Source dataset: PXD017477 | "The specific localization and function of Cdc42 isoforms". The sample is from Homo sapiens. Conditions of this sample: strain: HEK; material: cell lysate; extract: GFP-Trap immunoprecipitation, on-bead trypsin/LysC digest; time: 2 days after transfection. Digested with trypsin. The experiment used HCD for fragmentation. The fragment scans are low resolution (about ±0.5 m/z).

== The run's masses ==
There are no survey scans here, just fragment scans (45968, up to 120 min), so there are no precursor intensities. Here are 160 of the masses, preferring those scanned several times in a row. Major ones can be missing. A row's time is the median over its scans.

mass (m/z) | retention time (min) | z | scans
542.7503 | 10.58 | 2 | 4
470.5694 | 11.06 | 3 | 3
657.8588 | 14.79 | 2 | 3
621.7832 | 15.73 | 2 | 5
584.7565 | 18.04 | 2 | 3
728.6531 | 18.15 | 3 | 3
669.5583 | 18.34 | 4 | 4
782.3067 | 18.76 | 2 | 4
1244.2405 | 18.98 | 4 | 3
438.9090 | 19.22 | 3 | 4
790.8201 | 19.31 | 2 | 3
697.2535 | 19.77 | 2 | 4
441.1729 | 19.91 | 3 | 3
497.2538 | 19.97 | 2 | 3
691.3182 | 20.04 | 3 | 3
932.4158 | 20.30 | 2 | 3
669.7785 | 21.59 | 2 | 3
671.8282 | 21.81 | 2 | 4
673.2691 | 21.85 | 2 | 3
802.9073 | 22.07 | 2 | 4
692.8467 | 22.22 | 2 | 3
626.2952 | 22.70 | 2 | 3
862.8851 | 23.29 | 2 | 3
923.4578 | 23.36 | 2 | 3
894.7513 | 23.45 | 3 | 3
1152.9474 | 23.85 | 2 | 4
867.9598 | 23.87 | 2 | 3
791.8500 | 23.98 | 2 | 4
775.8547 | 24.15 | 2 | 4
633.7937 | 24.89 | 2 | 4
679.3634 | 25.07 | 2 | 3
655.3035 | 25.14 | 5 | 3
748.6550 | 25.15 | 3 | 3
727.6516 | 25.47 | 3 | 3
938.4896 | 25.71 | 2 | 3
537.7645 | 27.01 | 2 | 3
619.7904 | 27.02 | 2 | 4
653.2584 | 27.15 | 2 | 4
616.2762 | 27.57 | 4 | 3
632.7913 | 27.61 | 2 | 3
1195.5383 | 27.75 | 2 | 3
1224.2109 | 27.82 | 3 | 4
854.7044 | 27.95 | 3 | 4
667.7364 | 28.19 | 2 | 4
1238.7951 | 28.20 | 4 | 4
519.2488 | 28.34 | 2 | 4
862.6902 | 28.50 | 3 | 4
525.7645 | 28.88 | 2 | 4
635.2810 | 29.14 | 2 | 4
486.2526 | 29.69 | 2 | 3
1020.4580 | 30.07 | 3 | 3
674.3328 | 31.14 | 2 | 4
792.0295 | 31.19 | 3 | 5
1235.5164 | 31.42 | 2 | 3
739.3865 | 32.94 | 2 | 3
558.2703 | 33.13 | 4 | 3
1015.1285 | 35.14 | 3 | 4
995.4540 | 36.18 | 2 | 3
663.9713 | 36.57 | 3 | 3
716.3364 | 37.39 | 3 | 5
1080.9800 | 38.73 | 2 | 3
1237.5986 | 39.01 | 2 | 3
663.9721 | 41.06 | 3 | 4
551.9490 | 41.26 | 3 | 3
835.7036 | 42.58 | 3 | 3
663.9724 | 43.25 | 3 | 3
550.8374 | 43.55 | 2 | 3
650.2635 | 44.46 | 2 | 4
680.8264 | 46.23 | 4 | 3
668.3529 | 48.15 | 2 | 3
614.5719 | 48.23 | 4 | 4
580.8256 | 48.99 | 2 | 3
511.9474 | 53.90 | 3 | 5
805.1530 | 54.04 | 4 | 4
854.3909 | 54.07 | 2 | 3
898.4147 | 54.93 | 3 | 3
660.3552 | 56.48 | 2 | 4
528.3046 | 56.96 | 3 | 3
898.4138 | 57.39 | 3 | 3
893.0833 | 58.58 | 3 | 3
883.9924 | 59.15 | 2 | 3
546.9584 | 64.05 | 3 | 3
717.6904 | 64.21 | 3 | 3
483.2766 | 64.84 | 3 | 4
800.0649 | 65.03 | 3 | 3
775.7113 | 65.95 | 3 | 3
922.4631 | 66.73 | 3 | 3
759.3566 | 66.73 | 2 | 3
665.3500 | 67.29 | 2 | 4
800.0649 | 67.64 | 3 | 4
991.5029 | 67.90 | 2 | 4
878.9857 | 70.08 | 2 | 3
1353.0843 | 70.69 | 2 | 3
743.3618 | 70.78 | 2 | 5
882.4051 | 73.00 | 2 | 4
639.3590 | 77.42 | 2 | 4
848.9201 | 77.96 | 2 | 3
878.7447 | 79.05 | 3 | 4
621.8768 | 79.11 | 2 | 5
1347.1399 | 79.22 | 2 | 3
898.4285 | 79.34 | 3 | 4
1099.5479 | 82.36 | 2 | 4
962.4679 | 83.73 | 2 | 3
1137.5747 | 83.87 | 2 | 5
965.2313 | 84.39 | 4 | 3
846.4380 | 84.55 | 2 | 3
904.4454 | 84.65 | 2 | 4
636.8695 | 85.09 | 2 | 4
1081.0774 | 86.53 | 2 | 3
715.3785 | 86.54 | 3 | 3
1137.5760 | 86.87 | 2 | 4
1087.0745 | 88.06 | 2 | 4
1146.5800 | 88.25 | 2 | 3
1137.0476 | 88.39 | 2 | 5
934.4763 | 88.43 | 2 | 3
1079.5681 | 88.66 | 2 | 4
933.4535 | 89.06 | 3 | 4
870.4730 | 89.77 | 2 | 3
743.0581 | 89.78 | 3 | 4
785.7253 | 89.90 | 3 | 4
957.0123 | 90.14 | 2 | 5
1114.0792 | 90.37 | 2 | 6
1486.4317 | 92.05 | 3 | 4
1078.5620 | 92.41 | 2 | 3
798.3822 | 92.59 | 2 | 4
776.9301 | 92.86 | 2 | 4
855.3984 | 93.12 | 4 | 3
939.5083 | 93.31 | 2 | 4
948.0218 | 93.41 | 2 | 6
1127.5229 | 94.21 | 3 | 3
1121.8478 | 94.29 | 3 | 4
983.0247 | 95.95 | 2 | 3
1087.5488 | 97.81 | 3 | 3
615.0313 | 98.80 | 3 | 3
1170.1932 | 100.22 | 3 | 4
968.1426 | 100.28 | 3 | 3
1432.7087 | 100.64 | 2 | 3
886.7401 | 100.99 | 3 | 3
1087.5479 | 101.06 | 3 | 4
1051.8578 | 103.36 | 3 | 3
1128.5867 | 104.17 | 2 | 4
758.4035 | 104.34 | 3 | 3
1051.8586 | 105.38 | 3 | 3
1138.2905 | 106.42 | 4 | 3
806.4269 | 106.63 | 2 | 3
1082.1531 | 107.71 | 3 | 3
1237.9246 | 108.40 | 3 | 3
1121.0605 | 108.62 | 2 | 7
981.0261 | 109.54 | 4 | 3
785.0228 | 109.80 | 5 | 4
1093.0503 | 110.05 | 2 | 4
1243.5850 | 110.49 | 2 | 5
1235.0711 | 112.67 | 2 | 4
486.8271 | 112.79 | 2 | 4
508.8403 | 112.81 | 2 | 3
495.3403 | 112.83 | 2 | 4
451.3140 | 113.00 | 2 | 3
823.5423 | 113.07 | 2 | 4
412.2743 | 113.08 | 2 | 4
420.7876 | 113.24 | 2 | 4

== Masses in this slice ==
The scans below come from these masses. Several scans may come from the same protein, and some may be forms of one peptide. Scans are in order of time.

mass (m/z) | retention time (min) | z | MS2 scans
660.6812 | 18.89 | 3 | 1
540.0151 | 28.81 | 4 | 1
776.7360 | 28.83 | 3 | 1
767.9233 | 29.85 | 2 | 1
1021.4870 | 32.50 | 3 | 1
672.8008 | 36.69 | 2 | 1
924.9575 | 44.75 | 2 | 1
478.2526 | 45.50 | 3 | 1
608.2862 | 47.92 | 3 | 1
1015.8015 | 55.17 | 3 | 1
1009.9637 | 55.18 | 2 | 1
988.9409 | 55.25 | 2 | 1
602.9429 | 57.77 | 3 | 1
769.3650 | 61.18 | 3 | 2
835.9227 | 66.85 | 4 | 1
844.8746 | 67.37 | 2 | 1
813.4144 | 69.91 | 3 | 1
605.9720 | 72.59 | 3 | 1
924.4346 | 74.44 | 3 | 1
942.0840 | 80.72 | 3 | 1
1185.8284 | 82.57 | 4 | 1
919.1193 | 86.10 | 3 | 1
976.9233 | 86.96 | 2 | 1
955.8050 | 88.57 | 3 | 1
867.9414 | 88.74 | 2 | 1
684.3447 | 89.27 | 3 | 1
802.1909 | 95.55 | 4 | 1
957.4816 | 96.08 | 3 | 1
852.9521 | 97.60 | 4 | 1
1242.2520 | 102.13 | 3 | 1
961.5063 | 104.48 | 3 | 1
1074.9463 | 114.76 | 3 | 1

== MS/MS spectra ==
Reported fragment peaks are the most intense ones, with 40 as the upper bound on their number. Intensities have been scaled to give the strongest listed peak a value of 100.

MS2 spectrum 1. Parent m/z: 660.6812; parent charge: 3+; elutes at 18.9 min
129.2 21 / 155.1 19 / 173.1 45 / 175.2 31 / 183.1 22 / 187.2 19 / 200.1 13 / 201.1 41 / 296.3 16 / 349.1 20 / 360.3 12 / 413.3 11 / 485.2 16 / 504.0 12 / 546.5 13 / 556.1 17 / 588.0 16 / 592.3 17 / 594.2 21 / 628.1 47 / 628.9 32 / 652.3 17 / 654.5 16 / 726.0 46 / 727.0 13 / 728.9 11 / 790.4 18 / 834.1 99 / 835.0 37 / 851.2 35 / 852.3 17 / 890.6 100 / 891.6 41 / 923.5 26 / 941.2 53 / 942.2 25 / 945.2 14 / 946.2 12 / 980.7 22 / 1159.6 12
Rank 1: VTLSEGPHHVALFKDSSR
Estimated confidence: 99%
Interpreted peaks:
mz,ion
890.6,y16^2
834.1,y15^2
941.2,y17^2
628.1,y17^3
726.0,y13^2
173.1,a2
201.1,b2
851.2,b16-H2O^2
175.2,y1
923.5,y8
183.1,b2-H2O
594.2,y16^3
349.1,y3
790.4,y14^2
592.3,y5
1159.6,y10

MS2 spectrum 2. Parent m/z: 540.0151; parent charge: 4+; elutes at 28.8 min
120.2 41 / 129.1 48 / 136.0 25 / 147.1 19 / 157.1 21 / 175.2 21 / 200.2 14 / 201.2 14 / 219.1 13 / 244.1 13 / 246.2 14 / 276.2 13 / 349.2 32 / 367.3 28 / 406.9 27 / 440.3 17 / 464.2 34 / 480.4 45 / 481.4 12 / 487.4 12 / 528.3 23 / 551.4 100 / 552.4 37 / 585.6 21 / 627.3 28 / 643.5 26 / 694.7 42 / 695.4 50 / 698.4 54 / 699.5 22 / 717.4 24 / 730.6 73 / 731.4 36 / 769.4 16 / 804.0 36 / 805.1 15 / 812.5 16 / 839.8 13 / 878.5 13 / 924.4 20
Rank 1: RPLLAFACDDKDGKYDSSR
Estimated confidence: 90%
Interpreted peaks:
mz,ion
551.4,b5
730.6,y13^2
698.4,b6
129.1,a1
480.4,b4
694.7,y12^2
120.2,immonium F
552.4,b5 M+1
804.0,y14^2
464.2,y4
349.2,y3
627.3,y5
367.3,b3
406.9,y7^2
643.5,y11^2
136.0,immonium Y
528.3,y9^2
699.5,b6 M+1
585.6,y10^2
175.2,y1
157.1,y1-H2O
769.4,b7
812.5,y7
276.2,b5^2
839.8,y15^2
244.1,y2-H2O
487.4,y13^3
481.4,b4 M+1

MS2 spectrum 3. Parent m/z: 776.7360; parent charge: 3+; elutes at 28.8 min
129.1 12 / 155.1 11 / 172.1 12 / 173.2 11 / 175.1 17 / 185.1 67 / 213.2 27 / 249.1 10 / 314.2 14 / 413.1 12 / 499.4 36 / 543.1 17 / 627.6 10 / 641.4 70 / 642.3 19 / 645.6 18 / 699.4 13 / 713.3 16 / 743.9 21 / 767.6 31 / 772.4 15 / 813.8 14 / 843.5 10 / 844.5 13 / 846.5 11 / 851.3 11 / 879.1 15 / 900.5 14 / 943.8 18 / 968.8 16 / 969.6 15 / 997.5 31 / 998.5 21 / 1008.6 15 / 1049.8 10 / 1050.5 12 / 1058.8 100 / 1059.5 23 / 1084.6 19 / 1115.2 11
Rank 1: VITEEMNGKEISPGSGPGEIRK
Estimated confidence: 99%
Interpreted peaks:
mz,ion
1058.8,y20^2
185.1,a2
499.4,y10^2
997.5,y10
213.2,b2
998.5,y10 M+1
1084.6,y11
943.8,y18^2
879.1,y17^2
900.5,y9
813.8,y16^2
314.2,b3
699.4,y6
129.1,y1-H2O
1115.2,y21^2
843.5,y8

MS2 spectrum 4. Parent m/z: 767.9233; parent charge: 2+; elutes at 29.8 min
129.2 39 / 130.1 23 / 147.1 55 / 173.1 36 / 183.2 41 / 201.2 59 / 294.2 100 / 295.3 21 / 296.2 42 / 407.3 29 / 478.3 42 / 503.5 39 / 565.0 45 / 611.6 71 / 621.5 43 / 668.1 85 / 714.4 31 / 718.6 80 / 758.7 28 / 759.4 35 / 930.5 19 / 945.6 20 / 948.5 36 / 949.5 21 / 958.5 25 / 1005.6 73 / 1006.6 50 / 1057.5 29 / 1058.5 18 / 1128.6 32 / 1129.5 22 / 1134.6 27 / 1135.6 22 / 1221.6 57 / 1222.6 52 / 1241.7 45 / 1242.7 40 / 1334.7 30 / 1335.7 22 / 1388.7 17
Relative to scan 1, the neutral mass is about 445.19 Da lighter. Shared peaks include that scan's b2. Moved by the same mass, divided by the ion's charge: that scan's y5 to 147.1 (y1 here), y8 to 478.3 (y4 here), y10 to 714.4 (y6 here), y13^2 to 503.5 (y9^2 here), y15^2 to 611.6 (y11^2 here).
Rank 1: VTLSEGPHHVALFK
Estimated confidence: 99%
Interpreted peaks:
mz,ion
294.2,y2
668.1,y12^2
718.6,y13^2
1005.6,y9
611.6,y11^2
201.2,b2
1221.6,y11
147.1,y1
1222.6,y11 M+1
1006.6,y9 M+1
1241.7,b12
565.0,b11^2
621.5,b12^2
296.2,b3-H2O
478.3,y4
183.2,b2-H2O
1242.7,b12 M+1
503.5,y9^2
173.1,a2
948.5,y8
1128.6,b11
714.4,y6
1334.7,y12
407.3,y3
1057.5,b10
758.7,parent-H2O^2
1134.6,y10
958.5,b9
1129.5,b11 M+1
1135.6,y10 M+1
1335.7,y12 M+1
949.5,y8 M+1
930.5,a9 or y8-H2O
1058.5,b10 M+1
1388.7,b13

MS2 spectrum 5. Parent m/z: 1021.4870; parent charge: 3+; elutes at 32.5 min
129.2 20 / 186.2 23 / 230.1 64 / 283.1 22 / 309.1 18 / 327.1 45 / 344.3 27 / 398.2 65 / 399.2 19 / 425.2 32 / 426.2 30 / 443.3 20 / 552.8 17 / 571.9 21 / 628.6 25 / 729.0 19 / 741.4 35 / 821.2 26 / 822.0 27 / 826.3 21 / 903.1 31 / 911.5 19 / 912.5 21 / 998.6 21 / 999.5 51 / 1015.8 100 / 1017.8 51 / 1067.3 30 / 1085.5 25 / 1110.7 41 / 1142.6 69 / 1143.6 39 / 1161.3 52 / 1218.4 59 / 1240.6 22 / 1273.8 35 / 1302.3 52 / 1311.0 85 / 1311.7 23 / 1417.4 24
Rank 1: QTNVGQNTSVSAAYGQNSLGSSGLSQQHNK
Estimated confidence: 99%
Interpreted peaks:
mz,ion
1015.8,parent-H2O^3
1311.0,y26^2
1142.6,y11
398.2,y3
230.1,b2
1218.4,y24^2
1161.3,y23^2
1017.8,y20^2
1110.7,y22^2
1143.6,y11 M+1
741.4,y6
425.2,b4-H2O
903.1,y17^2
1067.3,y21^2
344.3,b3
821.2,y16^2
1085.5,y10
628.6,y12^2
1417.4,y28^2
1240.6,b13-H2O
998.6,y9
826.3,b8-NH3
571.9,y11^2
912.5,b9-H2O
129.2,y1-H2O
443.3,b4
729.0,y14^2
911.5,y8
399.2,y3 M+1

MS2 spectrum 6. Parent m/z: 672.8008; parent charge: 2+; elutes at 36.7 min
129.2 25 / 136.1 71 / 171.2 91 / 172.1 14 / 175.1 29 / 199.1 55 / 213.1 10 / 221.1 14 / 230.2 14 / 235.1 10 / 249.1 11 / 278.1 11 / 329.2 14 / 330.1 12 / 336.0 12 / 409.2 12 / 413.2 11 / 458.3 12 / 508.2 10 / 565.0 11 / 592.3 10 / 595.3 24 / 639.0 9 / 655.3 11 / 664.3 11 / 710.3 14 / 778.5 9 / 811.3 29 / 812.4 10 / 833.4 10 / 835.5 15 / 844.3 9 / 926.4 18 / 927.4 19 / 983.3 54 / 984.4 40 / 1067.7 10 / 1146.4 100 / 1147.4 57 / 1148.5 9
Rank 1: VVYGDTDSVMCR
Estimated confidence: 90%
Interpreted peaks:
mz,ion
1146.4,y10
171.2,a2
136.1,immonium Y
1147.4,y10 M+1
199.1,b2
983.3,y9
984.4,y9 M+1
175.1,y1
811.3,y7
595.3,y5
926.4,y8
710.3,y6
409.2,y3
278.1,y2
812.4,y7 M+1
508.2,y4

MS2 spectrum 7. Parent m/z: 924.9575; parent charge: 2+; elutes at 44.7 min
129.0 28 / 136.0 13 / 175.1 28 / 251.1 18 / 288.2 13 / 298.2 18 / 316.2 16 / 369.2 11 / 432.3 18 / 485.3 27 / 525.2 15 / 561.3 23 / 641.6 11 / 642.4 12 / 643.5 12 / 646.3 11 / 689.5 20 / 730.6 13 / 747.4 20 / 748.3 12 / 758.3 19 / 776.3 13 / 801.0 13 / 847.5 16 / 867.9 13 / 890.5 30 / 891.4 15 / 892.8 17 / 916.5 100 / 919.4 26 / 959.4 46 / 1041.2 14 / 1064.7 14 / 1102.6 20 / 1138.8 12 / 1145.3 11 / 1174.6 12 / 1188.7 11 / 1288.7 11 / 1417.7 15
Rank 1: RGYQLEPDLSEEVSAR
Estimated confidence: 90%
Interpreted peaks:
mz,ion
959.4,b8
890.5,y8
129.0,a1
175.1,y1
561.3,y5
747.4,b6
1102.6,y10
432.3,y4
316.2,y3-NH3
891.4,y8 M+1
1417.7,b12
136.0,immonium Y
748.3,b6 M+1
1288.7,b11

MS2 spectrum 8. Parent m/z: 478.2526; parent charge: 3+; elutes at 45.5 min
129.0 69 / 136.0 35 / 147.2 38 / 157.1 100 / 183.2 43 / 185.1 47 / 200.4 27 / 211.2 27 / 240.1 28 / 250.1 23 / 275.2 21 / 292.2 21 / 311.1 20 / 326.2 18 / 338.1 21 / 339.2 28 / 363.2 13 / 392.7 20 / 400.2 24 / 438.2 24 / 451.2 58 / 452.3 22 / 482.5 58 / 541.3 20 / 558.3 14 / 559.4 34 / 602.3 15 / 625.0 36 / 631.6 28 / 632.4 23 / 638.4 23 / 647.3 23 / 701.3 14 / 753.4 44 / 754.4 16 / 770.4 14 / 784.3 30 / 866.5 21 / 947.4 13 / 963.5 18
Rank 1: ALMGLYHGQVLCK
Estimated confidence: 90%
Interpreted peaks:
mz,ion
157.1,a2
129.0,y1-H2O
185.1,b2
147.2,y1
625.0,y11^2
136.0,immonium Y
559.4,y10^2
784.3,y7
250.1,y2
647.3,y6
392.7,y7^2
947.4,y8
363.2,y3

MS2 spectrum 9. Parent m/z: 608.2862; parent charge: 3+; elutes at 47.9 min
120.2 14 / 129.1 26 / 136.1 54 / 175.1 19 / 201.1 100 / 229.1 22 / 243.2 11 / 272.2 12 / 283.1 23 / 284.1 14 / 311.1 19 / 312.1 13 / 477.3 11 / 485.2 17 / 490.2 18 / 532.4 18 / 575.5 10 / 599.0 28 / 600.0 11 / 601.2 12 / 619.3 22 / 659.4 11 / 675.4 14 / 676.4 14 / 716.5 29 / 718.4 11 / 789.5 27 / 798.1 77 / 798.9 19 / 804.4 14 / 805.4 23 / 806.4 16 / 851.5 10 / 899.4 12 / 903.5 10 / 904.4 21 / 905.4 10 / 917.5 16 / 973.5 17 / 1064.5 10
Rank 1: DLYDDHFKAVESMPR
Estimated confidence: 99%
Interpreted peaks:
mz,ion
201.1,a2
798.1,y13^2
136.1,immonium Y
716.5,y12^2
789.5,y7
229.1,b2
619.3,y5
175.1,y1
490.2,y4
917.5,y8
120.2,immonium F
272.2,y2
601.2,y10^2 or y5-H2O
718.4,y6
1064.5,y9

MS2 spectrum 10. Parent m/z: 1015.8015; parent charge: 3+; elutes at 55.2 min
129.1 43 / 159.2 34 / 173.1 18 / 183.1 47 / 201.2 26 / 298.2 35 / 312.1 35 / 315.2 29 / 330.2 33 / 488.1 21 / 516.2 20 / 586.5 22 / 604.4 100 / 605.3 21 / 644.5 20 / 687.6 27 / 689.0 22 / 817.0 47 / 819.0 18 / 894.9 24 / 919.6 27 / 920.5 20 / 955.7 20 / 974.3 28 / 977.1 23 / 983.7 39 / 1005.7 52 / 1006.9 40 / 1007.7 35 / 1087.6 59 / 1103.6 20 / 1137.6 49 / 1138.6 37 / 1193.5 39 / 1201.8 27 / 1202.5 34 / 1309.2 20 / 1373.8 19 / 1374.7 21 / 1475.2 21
Rank 1: VTEWQQTYTYDSGIHSGANTCVPSVSSK
Estimated confidence: 90%
Interpreted peaks:
mz,ion
604.4,y6
1005.7,y20^2
1137.6,b9 or y22^2
183.1,b2-H2O
129.1,y1-H2O
312.1,b3-H2O
159.2,immonium W
330.2,b3
687.6,y14^2
1201.8,y23^2
201.2,b2
586.5,y6-H2O
605.3,y6 M+1
644.5,b5
516.2,b4
1373.8,y14
173.1,a2

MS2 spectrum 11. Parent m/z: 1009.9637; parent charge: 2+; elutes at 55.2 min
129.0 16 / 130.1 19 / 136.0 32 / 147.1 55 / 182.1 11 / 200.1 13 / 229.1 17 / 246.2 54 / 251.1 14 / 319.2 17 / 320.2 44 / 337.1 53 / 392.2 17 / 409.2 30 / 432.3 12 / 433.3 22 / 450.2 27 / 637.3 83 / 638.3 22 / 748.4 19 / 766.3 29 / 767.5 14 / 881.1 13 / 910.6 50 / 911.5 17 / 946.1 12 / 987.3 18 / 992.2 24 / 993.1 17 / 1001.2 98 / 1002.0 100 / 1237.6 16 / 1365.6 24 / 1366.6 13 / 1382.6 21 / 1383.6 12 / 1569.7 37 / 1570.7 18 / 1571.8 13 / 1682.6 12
Rank 1: QAHLCVLASNCD[-18.0106]EPM[+15.9949]YVK
Estimated confidence: 15%
Alternatives: QAHLCVLAS[-18.0106]NCDEPM[+15.9949]YVK (10%); QAHLCVLASNCDE[-18.0106]PM[+15.9949]YVK (10%); something else (65%)
These differ only in where the modification sits.
Interpreted peaks under the best match:
mz,ion
1001.2,parent-H2O^2
147.1,y1
246.2,y2
337.1,b3
910.6,y16^2
320.2,b3-NH3
1569.7,y14
136.0,immonium Y
409.2,y3
450.2,b4
433.3,b4-NH3
748.4,b7-NH3
130.1,y1-NH3
1570.7,y14 M+1
319.2,b3-H2O
392.2,y3-NH3
229.1,y2-NH3
129.0,y1-H2O
1237.6,b12
200.1,b2
1366.6,b13
1682.6,y15
946.1,y17^2
432.3,b4-H2O
182.1,b2-H2O

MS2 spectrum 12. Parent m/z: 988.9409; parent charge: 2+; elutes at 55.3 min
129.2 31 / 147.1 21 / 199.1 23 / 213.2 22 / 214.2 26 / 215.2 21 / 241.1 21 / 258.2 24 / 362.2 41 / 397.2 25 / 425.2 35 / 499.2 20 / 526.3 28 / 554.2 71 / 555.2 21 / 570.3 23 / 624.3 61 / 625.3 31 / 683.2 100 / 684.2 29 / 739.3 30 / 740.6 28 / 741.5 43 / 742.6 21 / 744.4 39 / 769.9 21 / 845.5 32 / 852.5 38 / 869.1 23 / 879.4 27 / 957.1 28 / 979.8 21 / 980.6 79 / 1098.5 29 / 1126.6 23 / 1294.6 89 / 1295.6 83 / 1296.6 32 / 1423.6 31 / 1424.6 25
Rank 1: IACHEEPVMDLDFDSQK
Estimated confidence: 90%
Interpreted peaks:
mz,ion
683.2,b6
1294.6,y11
1295.6,y11 M+1
554.2,b5
624.3,y5
362.2,y3
852.5,y7
425.2,b4
845.5,y14^2
625.3,y5 M+1
1423.6,y12
129.2,y1-H2O
739.3,y6
684.2,b6 M+1
1098.5,y9
526.3,a5
879.4,b8
1424.6,y12 M+1
397.2,a4
258.2,y2-NH3
147.1,y1
555.2,b5 M+1
979.8,parent-H2O^2

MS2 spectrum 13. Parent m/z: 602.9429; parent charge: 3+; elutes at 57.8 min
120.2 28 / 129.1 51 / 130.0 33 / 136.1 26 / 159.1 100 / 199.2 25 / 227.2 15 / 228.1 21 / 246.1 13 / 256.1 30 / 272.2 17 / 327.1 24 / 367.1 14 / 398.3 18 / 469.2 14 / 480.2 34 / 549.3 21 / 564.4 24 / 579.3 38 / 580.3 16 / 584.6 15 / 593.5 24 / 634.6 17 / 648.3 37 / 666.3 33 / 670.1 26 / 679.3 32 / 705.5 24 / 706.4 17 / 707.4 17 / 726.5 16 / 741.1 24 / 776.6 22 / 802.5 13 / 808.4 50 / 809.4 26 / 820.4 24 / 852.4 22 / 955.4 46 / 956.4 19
Rank 1: HNDLVSWFEDCKEGK
Estimated confidence: 90%
Interpreted peaks:
mz,ion
159.1,immonium W
129.1,y1-H2O
808.4,y7
955.4,y8
579.3,b5
648.3,b6-H2O
480.2,b4
666.3,b6
679.3,y6
120.2,immonium F
809.4,y7 M+1
564.4,y5
852.4,b7
956.4,y8 M+1
580.3,b5 M+1
367.1,b3
469.2,y8-H2O^2
802.5,b13^2

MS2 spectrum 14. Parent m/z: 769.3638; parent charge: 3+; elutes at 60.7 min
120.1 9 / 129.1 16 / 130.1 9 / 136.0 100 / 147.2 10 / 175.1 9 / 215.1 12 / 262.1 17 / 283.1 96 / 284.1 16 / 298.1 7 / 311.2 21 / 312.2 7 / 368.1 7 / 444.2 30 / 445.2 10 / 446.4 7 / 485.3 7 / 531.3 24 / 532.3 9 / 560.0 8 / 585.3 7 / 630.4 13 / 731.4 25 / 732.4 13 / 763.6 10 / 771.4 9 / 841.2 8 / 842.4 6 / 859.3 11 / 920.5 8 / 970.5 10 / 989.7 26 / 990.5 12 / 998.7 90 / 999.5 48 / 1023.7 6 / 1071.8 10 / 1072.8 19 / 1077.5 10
Rank 1: YFGGTEDRLSCFAQTVSPAEK
Estimated confidence: 90%
Interpreted peaks:
mz,ion
136.0,immonium Y
283.1,a2
998.7,y19^2
444.2,y4
989.7,y19-H2O^2
731.4,y7
531.3,y5
311.2,b2
129.1,y1-H2O
630.4,y6
732.4,y7 M+1
859.3,y8
147.2,y1
445.2,y4 M+1
763.6,parent-H2O^3
1077.5,y10
120.1,immonium F
532.3,y5 M+1
368.1,b3

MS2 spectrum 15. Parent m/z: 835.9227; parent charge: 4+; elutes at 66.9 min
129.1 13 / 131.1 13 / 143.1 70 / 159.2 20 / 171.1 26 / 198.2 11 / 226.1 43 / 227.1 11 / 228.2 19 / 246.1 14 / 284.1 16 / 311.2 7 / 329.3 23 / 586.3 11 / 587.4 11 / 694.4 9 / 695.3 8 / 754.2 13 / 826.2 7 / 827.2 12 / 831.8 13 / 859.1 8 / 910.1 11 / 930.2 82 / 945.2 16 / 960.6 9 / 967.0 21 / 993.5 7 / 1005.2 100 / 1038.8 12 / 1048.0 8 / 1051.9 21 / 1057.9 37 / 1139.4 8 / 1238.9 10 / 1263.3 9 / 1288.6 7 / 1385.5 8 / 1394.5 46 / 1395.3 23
Rank 1: GIGTPQPDVAKDSWAAELENSSKENEVIEVK
Estimated confidence: 90%
Interpreted peaks:
mz,ion
1005.2,y27^3
930.2,y25^3
143.1,a2
1394.5,y25^2
1057.9,y29^3
171.1,b2
329.3,b4
159.2,immonium W
228.2,b3
945.2,y17^2
246.1,y2
129.1,y1-H2O
831.8,parent-H2O^4
1038.8,y28^3
587.4,y5
1238.9,y22^2
1139.4,y20^2
859.1,y23^3
826.2,y22^3
311.2,b4-H2O
1288.6,y23^2

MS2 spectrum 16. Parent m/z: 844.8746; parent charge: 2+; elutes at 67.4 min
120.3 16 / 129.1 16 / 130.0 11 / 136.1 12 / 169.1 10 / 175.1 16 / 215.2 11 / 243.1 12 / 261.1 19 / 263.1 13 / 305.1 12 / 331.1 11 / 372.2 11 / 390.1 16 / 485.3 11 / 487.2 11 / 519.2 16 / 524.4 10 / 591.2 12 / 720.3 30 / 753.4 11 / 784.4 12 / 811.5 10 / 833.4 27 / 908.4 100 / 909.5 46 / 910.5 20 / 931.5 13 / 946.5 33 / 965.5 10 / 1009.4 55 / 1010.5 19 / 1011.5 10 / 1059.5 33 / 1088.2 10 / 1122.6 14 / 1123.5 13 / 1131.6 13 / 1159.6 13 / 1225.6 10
Rank 1: FDSNCITPGTEFMAR
Estimated confidence: 90%
Interpreted peaks:
mz,ion
908.4,y8
1009.4,y9
909.5,y8 M+1
1010.5,y9 M+1
175.1,y1
1122.6,y10
263.1,b2
1123.5,y10 M+1
524.4,y4
1225.6,y11
811.5,y7

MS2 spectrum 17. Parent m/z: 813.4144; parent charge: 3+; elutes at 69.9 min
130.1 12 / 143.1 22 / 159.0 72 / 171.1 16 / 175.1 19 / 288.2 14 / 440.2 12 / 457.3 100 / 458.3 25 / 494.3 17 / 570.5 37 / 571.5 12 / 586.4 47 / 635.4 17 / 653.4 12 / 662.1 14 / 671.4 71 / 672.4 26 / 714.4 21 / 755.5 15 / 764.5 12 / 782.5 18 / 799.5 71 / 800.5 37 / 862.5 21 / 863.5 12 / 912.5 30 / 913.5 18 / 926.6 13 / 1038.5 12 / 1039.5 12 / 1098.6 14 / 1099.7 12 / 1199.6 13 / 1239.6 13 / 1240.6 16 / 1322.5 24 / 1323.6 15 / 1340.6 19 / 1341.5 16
Rank 1: AVTTLDGHGGQCVTWLQTLPQGR
Estimated confidence: 90%
Interpreted peaks:
mz,ion
457.3,y4
159.0,immonium W
671.4,y6
799.5,y7
800.5,y7 M+1
570.5,y5
912.5,y8
672.4,y6 M+1
143.1,a2
175.1,y1
1340.6,b14
913.5,y8 M+1
782.5,y7-NH3
171.1,b2
1341.5,b14 M+1
662.1,b14-H2O^2
1098.6,y9
1239.6,b13
1199.6,y10
440.2,y4-NH3
571.5,y5 M+1
1099.7,y9 M+1
653.4,y6-H2O

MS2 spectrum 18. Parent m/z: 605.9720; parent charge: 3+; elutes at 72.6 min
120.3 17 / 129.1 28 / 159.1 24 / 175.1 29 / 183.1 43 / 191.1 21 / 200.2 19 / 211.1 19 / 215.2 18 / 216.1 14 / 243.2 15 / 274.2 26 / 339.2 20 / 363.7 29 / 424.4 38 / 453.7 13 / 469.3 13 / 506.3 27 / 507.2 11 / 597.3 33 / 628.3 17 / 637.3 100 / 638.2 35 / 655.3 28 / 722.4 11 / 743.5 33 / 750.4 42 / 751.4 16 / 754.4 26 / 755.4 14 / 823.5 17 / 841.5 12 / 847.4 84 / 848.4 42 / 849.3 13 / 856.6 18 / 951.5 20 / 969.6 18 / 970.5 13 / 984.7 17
Rank 1: AFIHWVSQPLMCEVR
Estimated confidence: 90%
Interpreted peaks:
mz,ion
637.3,y5
847.4,y7
848.4,y7 M+1
750.4,y6
424.4,y7^2
638.2,y5 M+1
175.1,y1
655.3,b5
506.3,y4
274.2,y2
754.4,b6
159.1,immonium W
191.1,a2
951.5,b8-H2O
969.6,b8
751.4,y6 M+1
755.4,b6 M+1
970.5,b8 M+1
469.3,b4
841.5,b7
507.2,y4 M+1

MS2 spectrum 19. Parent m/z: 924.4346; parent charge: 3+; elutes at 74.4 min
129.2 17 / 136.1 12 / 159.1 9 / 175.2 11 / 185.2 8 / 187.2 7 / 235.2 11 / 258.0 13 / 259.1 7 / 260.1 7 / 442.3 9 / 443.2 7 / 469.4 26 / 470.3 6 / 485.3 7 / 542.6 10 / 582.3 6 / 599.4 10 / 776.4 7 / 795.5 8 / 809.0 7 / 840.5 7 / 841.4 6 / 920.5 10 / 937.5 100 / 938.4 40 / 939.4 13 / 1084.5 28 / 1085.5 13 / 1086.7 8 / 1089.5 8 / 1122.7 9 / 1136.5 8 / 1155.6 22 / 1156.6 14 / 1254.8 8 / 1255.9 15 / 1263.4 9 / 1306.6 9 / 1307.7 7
Rank 1: IGLNNSPVNGNSSCQMAFPSSQSLYR
Estimated confidence: 90%
Interpreted peaks:
mz,ion
937.5,y8
938.4,y8 M+1
1084.5,y9
469.4,y8^2
1155.6,y10
1156.6,y10 M+1
1085.5,y9 M+1
136.1,immonium Y
175.2,y1
920.5,y8-NH3
599.4,b6
795.5,b8
840.5,y7
809.0,b16^2
582.3,b6-NH3

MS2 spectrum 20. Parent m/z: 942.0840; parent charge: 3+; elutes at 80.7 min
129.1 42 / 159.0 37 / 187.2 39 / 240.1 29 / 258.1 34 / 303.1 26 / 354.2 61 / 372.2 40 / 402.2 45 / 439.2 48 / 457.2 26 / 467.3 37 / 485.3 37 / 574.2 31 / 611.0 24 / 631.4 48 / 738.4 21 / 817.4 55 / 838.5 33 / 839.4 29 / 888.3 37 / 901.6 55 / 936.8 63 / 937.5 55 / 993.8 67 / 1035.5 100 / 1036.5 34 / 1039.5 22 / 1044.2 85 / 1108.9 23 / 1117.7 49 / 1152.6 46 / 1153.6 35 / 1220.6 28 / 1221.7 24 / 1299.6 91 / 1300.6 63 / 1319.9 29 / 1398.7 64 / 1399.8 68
Rank 1: VSCGDEFTIAATDDNHIFAWGNGGNGR
Estimated confidence: 90%
Interpreted peaks:
mz,ion
1035.5,y10
1044.2,y20^2
1399.8,y13
993.8,y19^2
901.6,y17^2
817.4,y8
1117.7,y21^2
631.4,y7
187.2,b2
467.3,y13^3
159.0,immonium W
888.3,y9
1036.5,y10 M+1
574.2,y6
1319.9,y25^2
1108.9,y21-H2O^2 or y21-NH3^2
738.4,b7

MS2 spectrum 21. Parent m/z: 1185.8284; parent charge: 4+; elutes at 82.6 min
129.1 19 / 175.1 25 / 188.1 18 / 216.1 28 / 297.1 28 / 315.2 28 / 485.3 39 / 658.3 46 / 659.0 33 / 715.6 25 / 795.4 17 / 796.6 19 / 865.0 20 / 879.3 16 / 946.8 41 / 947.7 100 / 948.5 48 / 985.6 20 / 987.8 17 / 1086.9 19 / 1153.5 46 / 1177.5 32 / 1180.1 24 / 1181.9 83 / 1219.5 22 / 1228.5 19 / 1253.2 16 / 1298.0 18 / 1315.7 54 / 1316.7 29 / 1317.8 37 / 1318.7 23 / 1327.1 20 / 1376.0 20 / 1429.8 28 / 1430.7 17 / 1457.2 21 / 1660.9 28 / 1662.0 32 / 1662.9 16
Rank 1: TFTSQHFVQTPNKPDVTN[+0.9840]ENVFCIYQSAINPPHYELIYQR
Estimated confidence: 30%
Alternatives: TFTSQHFVQTPNKPDVTNEN[+0.9840]VFCIYQSAINPPHYELIYQR (15%); TFTSQHFVQTPNKPDVTNENVFCIYQSAIN[+0.9840]PPHYELIYQR (10%); TFTSQHFVQTPNKPDVTNENVFCIYQSAINPPHYELIYQ[+0.9840]R (10%); something else (35%)
These differ only in where the modification sits.
Interpreted peaks under the best match:
mz,ion
1315.7,y10
658.3,y10^2
1177.5,b10
1316.7,y10 M+1
1429.8,y11
715.6,y11^2
175.1,y1
865.0,b15^2
1086.9,b19^2
1298.0,y33^3
1430.7,y11 M+1
1253.2,b33^3

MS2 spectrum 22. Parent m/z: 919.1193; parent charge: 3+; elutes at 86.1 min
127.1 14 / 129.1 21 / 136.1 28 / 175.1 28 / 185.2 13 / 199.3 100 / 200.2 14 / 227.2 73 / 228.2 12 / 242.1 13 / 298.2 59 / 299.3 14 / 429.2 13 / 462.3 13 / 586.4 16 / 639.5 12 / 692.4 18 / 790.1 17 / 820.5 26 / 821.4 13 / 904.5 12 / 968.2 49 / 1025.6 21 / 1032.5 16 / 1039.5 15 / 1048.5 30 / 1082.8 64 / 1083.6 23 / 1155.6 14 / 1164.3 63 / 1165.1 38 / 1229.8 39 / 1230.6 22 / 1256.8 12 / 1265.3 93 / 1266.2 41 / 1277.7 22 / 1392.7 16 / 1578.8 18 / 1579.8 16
Rank 1: LIAMYNDGAEVWDTKEVQMVSSLR
Estimated confidence: 99%
Interpreted peaks:
mz,ion
199.3,a2
1265.3,y22^2
227.2,b2
1082.8,y19^2
1164.3,y20^2
298.2,b3
968.2,y17^2
1229.8,y21^2
1048.5,y9
175.1,y1
136.1,immonium Y
820.5,y7
1277.7,y11
1025.6,y18^2
692.4,y6
1578.8,y13
790.1,y13^2
1392.7,y12
1032.5,b18^2
462.3,y4
429.2,b4
639.5,y11^2

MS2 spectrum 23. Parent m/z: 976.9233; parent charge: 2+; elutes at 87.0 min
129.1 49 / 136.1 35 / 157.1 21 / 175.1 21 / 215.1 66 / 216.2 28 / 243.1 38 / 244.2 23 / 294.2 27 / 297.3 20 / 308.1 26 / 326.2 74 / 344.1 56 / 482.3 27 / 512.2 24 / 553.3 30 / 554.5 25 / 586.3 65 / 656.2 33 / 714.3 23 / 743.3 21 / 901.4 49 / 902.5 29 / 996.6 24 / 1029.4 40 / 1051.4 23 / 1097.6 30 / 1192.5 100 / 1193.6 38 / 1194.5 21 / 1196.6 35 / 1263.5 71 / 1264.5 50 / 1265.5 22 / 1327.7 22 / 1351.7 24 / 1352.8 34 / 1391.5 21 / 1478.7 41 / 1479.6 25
Rank 1: EITMSQAYQNMCAGMFK
Estimated confidence: 90%
Interpreted peaks:
mz,ion
1192.5,y10
326.2,b3-H2O
1263.5,y11
215.1,a2
344.1,b3
1264.5,y11 M+1
129.1,y1-H2O
901.4,y8
1478.7,y13
1029.4,y9
1193.6,y10 M+1
243.1,b2
136.1,immonium Y
656.2,y6
553.3,y5
902.5,y8 M+1
294.2,y2
482.3,y4
1479.6,y13 M+1
743.3,b7-H2O
1391.5,y12

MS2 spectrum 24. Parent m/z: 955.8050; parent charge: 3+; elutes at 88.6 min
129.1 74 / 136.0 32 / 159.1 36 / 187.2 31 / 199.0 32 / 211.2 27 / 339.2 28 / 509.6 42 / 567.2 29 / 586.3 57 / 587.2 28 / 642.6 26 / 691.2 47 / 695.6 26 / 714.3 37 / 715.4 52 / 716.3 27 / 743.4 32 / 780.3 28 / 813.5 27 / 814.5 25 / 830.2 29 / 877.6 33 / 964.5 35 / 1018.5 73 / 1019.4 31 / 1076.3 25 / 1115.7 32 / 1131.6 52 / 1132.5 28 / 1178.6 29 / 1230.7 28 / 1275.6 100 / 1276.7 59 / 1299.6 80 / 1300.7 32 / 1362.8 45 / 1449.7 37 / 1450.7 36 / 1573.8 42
Rank 1: TPGESSAISMGIVSVSSPDVSSVSELTNK
Estimated confidence: 90%
Interpreted peaks:
mz,ion
1275.6,y12
1299.6,b14-H2O
129.1,y1-H2O
1018.5,b11
1276.7,y12 M+1
1131.6,b12 or b24^2
715.4,a8
1362.8,y13
1449.7,y14
1450.7,y14 M+1
964.5,y9
877.6,y8
199.0,b2
1300.7,b14-H2O M+1
743.4,b8
1019.4,b11 M+1
1178.6,y11
830.2,b9
1230.7,b13

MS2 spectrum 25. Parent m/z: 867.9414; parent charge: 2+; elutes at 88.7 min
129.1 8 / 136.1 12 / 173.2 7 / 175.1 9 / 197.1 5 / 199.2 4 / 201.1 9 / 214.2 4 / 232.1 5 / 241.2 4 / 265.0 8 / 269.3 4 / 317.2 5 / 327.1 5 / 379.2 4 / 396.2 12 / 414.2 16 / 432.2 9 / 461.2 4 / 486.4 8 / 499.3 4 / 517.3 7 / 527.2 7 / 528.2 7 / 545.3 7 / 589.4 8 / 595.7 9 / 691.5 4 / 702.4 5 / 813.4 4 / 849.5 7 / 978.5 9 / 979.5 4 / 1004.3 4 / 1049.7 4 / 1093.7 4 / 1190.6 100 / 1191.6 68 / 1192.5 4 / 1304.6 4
Rank 1: SLSSGIPDEFICPITR
Estimated confidence: 90%
Interpreted peaks:
mz,ion
1190.6,y10
1191.6,y10 M+1
414.2,b5-H2O
978.5,y8
201.1,b2
432.2,b5
595.7,y10^2
175.1,y1
486.4,y4
589.4,y5
545.3,b6
517.3,a6
173.2,a2
849.5,y7
527.2,b6-H2O
702.4,y6
1093.7,y9
979.5,y8 M+1

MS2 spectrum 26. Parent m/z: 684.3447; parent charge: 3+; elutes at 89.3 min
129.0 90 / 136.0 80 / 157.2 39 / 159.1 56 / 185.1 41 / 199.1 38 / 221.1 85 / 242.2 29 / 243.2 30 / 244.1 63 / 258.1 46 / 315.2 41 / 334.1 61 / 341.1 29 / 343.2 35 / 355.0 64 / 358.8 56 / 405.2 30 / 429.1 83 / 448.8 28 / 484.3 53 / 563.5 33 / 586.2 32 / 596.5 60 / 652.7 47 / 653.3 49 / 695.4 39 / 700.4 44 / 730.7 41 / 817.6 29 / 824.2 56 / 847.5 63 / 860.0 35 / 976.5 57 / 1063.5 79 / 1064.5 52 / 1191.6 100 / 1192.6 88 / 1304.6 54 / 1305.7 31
Rank 1: YGIAWGVLGASEFCLHTAR
Estimated confidence: 90%
Interpreted peaks:
mz,ion
1191.6,y11
1192.6,y11 M+1
221.1,b2
136.0,immonium Y
1063.5,y9
847.5,y7
334.1,b3
596.5,y11^2
976.5,y8
159.1,immonium W
824.2,y15^2
1304.6,y12
484.3,y4
1064.5,y9 M+1
652.7,y12^2
700.4,y6
730.7,y14^2
157.2,y1-H2O
1305.7,y12 M+1
405.2,b4

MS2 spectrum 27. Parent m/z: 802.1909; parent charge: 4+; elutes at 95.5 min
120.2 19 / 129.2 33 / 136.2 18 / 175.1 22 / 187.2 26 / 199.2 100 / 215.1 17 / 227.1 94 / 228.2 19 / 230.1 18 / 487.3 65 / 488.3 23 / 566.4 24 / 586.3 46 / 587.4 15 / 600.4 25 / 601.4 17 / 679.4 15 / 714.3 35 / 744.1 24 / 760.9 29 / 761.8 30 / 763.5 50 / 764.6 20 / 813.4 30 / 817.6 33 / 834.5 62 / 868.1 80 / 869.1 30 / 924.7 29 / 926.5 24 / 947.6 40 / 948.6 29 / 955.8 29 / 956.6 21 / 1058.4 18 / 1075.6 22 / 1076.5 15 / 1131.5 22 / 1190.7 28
Rank 1: ILITQEKPSAEFITLNDCLQLAYLPSKR selected as M+1
Estimated confidence: 90%
Interpreted peaks:
mz,ion
199.2,a2
227.1,b2
868.1,y15^2
487.3,y4
834.5,y7
763.5,y6
947.6,y8
817.6,y14^2
761.8,y20^3
955.8,y25^3
948.6,y8 M+1
760.9,y13^2
924.7,y16^2
600.4,y5
488.3,y4 M+1
1075.6,y9
175.1,y1
764.6,y6 M+1
120.2,immonium F
136.2,immonium Y
1076.5,y9 M+1
679.4,b12^2

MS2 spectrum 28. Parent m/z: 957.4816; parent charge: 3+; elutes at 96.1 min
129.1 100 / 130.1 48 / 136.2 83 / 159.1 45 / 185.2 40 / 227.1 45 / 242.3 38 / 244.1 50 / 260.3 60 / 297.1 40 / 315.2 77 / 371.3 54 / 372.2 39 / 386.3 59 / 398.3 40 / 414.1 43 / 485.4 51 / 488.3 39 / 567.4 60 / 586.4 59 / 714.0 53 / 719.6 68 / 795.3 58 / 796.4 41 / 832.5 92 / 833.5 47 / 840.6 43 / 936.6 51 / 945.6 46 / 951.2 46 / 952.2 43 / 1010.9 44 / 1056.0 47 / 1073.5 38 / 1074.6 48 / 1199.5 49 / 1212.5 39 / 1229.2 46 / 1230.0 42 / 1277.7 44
Rank 1: ISNVALDSMHWQNDSVQIIASVSDLK
Estimated confidence: 90%
Interpreted peaks:
mz,ion
832.5,y8
315.2,b3
719.6,y7
260.3,y2
485.4,b5
833.5,y8 M+1
945.6,y9
1229.2,y22^2
159.1,immonium W
414.1,b4
1073.5,y10

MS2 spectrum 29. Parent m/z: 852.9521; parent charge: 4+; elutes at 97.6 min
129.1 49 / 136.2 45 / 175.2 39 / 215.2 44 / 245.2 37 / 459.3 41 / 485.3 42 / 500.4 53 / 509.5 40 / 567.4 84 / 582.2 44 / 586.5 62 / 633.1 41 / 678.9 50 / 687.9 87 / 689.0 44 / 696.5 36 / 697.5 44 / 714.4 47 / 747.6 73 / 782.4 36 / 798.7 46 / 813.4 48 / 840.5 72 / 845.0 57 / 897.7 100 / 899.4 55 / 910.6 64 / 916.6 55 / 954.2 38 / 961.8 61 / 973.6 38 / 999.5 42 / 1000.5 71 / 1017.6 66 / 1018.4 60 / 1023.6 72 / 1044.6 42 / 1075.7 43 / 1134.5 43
Rank 1: QELRELFTIEDLQNSVTQLQLQSLHAAQR
Estimated confidence: 99%
Interpreted peaks:
mz,ion
897.7,y16^2
687.9,b11^2
747.6,y13^2
840.5,y15^2
1023.6,y9
1017.6,b8
910.6,y8
961.8,y17^2 or y25^3
916.6,b7
582.2,y5
1075.7,y19^2
633.1,y11^2
509.5,b8^2
175.2,y1
782.4,y7

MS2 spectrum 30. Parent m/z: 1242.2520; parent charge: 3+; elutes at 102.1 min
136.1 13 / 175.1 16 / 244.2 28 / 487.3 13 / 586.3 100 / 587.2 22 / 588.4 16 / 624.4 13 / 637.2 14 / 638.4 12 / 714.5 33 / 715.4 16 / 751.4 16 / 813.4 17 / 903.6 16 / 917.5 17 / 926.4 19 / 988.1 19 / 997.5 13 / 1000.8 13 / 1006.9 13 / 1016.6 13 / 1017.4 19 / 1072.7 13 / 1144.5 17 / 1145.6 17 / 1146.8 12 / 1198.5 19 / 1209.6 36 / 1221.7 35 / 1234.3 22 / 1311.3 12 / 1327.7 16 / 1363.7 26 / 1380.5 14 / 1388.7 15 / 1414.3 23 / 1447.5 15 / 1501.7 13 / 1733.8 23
Rank 1: LSSFSHEEVQMILCGNQSPSWAAEDIINYTEPK selected as M+1
Estimated confidence: 90%
Interpreted peaks:
mz,ion
1221.7,y10
244.2,y2
1363.7,y12
1733.8,y15
917.5,b8
1144.5,b10
751.4,y6
1388.7,b12
637.2,y5
1016.6,b9
1501.7,b13
136.1,immonium Y

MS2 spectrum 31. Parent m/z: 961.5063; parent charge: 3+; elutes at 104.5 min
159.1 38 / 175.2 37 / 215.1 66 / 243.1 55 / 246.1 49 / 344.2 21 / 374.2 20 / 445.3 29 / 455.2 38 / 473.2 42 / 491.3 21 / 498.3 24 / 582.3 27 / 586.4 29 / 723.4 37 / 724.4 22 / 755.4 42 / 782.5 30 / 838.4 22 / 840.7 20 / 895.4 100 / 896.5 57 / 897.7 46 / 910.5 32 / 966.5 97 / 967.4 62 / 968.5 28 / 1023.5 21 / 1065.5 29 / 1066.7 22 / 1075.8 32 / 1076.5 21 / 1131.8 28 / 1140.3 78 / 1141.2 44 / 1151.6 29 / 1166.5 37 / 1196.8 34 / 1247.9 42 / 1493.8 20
Relative to scan 29, the neutral mass is about 526.28 Da lighter. Recurring here: that scan's y1, y5, y7, y8, y9, y15^2 and y19^2. Moved by the same mass, divided by the ion's charge: scan 29's b8 to 491.3 (b4 here), b8^2 to 246.1 (b4^2 here).
Rank 1: ELFTIEDLQNSVTQLQLQSLHAAQR
Estimated confidence: 99%
Interpreted peaks:
mz,ion
1140.3,y20^2
215.1,a2
243.1,b2
246.1,b4^2
473.2,b4-H2O
175.2,y1
1196.8,y21^2
1075.8,y19^2
910.5,y8
782.5,y7
1151.6,y10
586.4,b5-H2O
445.3,y4
582.3,y5
1023.5,y9
491.3,b4
1493.8,y13
374.2,y3
840.7,y15^2

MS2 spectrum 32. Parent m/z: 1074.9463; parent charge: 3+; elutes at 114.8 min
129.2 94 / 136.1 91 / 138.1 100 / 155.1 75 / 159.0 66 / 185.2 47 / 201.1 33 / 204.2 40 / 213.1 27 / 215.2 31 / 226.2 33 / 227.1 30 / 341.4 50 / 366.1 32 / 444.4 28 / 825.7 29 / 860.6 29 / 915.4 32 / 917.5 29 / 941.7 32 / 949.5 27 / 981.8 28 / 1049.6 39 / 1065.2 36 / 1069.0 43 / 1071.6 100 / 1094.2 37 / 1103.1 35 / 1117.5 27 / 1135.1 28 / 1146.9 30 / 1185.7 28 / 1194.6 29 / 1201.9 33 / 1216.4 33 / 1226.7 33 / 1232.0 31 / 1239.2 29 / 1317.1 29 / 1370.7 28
Rank 1: no confident match

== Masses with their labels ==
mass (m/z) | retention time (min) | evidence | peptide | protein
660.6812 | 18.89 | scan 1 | VTLSEGPHHVALFKDSSR | OPA1
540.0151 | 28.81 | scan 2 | RPLLAFACDDKDGKYDSSR | THOC3
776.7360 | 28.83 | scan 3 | VITEEMNGKEISPGSGPGEIRK | EPB41L2
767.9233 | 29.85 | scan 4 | VTLSEGPHHVALFK | OPA1
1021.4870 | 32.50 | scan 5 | QTNVGQNTSVSAAYGQNSLGSSGLSQQHNK | MAML1
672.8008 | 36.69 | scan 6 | VVYGDTDSVMCR | POLD1
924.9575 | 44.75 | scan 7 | RGYQLEPDLSEEVSAR | SENP2
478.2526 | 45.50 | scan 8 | ALMGLYHGQVLCK | HADHA
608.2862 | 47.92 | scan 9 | DLYDDHFKAVESMPR | HECTD1
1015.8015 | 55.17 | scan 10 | VTEWQQTYTYDSGIHSGANTCVPSVSSK | JUP
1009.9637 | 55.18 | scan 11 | QAHLCVLASNCD[-18.0106]EPM[+15.9949]YVK (only a guess) | RPS12, if the peptide is right
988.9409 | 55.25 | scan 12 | IACHEEPVMDLDFDSQK | GNB1L
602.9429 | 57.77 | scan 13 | HNDLVSWFEDCKEGK | RLIG1
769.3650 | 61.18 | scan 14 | YFGGTEDRLSCFAQTVSPAEK | FSCN1
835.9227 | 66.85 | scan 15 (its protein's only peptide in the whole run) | GIGTPQPDVAKDSWAAELENSSKENEVIEVK | ZHX2 (rests on one peptide)
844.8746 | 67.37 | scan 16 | FDSNCITPGTEFMAR | XRN1
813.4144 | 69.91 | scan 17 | AVTTLDGHGGQCVTWLQTLPQGR | GNB1L
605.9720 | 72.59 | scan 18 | AFIHWVSQPLMCEVR | QARS1
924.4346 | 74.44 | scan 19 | IGLNNSPVNGNSSCQMAFPSSQSLYR | FOXC1
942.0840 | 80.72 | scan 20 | VSCGDEFTIAATDDNHIFAWGNGGNGR | NEK9
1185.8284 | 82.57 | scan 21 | TFTSQHFVQTPNKPDVTN[+0.9840]ENVFCIYQSAINPPHYELIYQR (only a guess) | TMEM209, if the peptide is right
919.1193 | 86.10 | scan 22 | LIAMYNDGAEVWDTKEVQMVSSLR | WDR11
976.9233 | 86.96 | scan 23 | EITMSQAYQNMCAGMFK | NAA35
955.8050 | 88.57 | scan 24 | TPGESSAISMGIVSVSSPDVSSVSELTNK | HECTD1
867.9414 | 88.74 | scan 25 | SLSSGIPDEFICPITR | WDSUB1
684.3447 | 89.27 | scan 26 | YGIAWGVLGASEFCLHTAR | GCDH
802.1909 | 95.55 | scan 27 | ILITQEKPSAEFITLNDCLQLAYLPSKR selected as M+1 | WDR11
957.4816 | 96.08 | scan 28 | ISNVALDSMHWQNDSVQIIASVSDLK | MYO9A
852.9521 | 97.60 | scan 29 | QELRELFTIEDLQNSVTQLQLQSLHAAQR | ERCC6L
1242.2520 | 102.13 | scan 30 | LSSFSHEEVQMILCGNQSPSWAAEDIINYTEPK selected as M+1 | HECTD1
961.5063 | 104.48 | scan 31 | ELFTIEDLQNSVTQLQLQSLHAAQR | ERCC6L
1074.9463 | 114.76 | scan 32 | unassigned | -

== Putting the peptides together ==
- Scans 1 and 4: 2 peptides of Dynamin-like GTPase OPA1, mitochondrial (OPA1, O60313). These scans cover residues 329-346 of its 960 residues.
- Scans 9, 24 and 30: 3 peptides of E3 ubiquitin-protein ligase HECTD1 (HECTD1, Q9ULT8). These scans cover residues 839-853, 1472-1500 and 2478-2510 of its 2610 residues.
- Scans 12 and 17: 2 peptides of Guanine nucleotide-binding protein subunit beta-like protein 1 (GNB1L, Q9BYB4). These scans cover residues 59-81 and 204-220 of its 327 residues.
- Scans 22 and 27: 2 peptides of WD repeat-containing protein 11 (WDR11, Q9BZH6). These scans cover residues 230-257 and 766-789 of its 1224 residues.
- Scans 29 and 31: 2 peptides of DNA excision repair protein ERCC-6-like (ERCC6L, Q2NKX8). These scans cover residues 622-650 of its 1250 residues.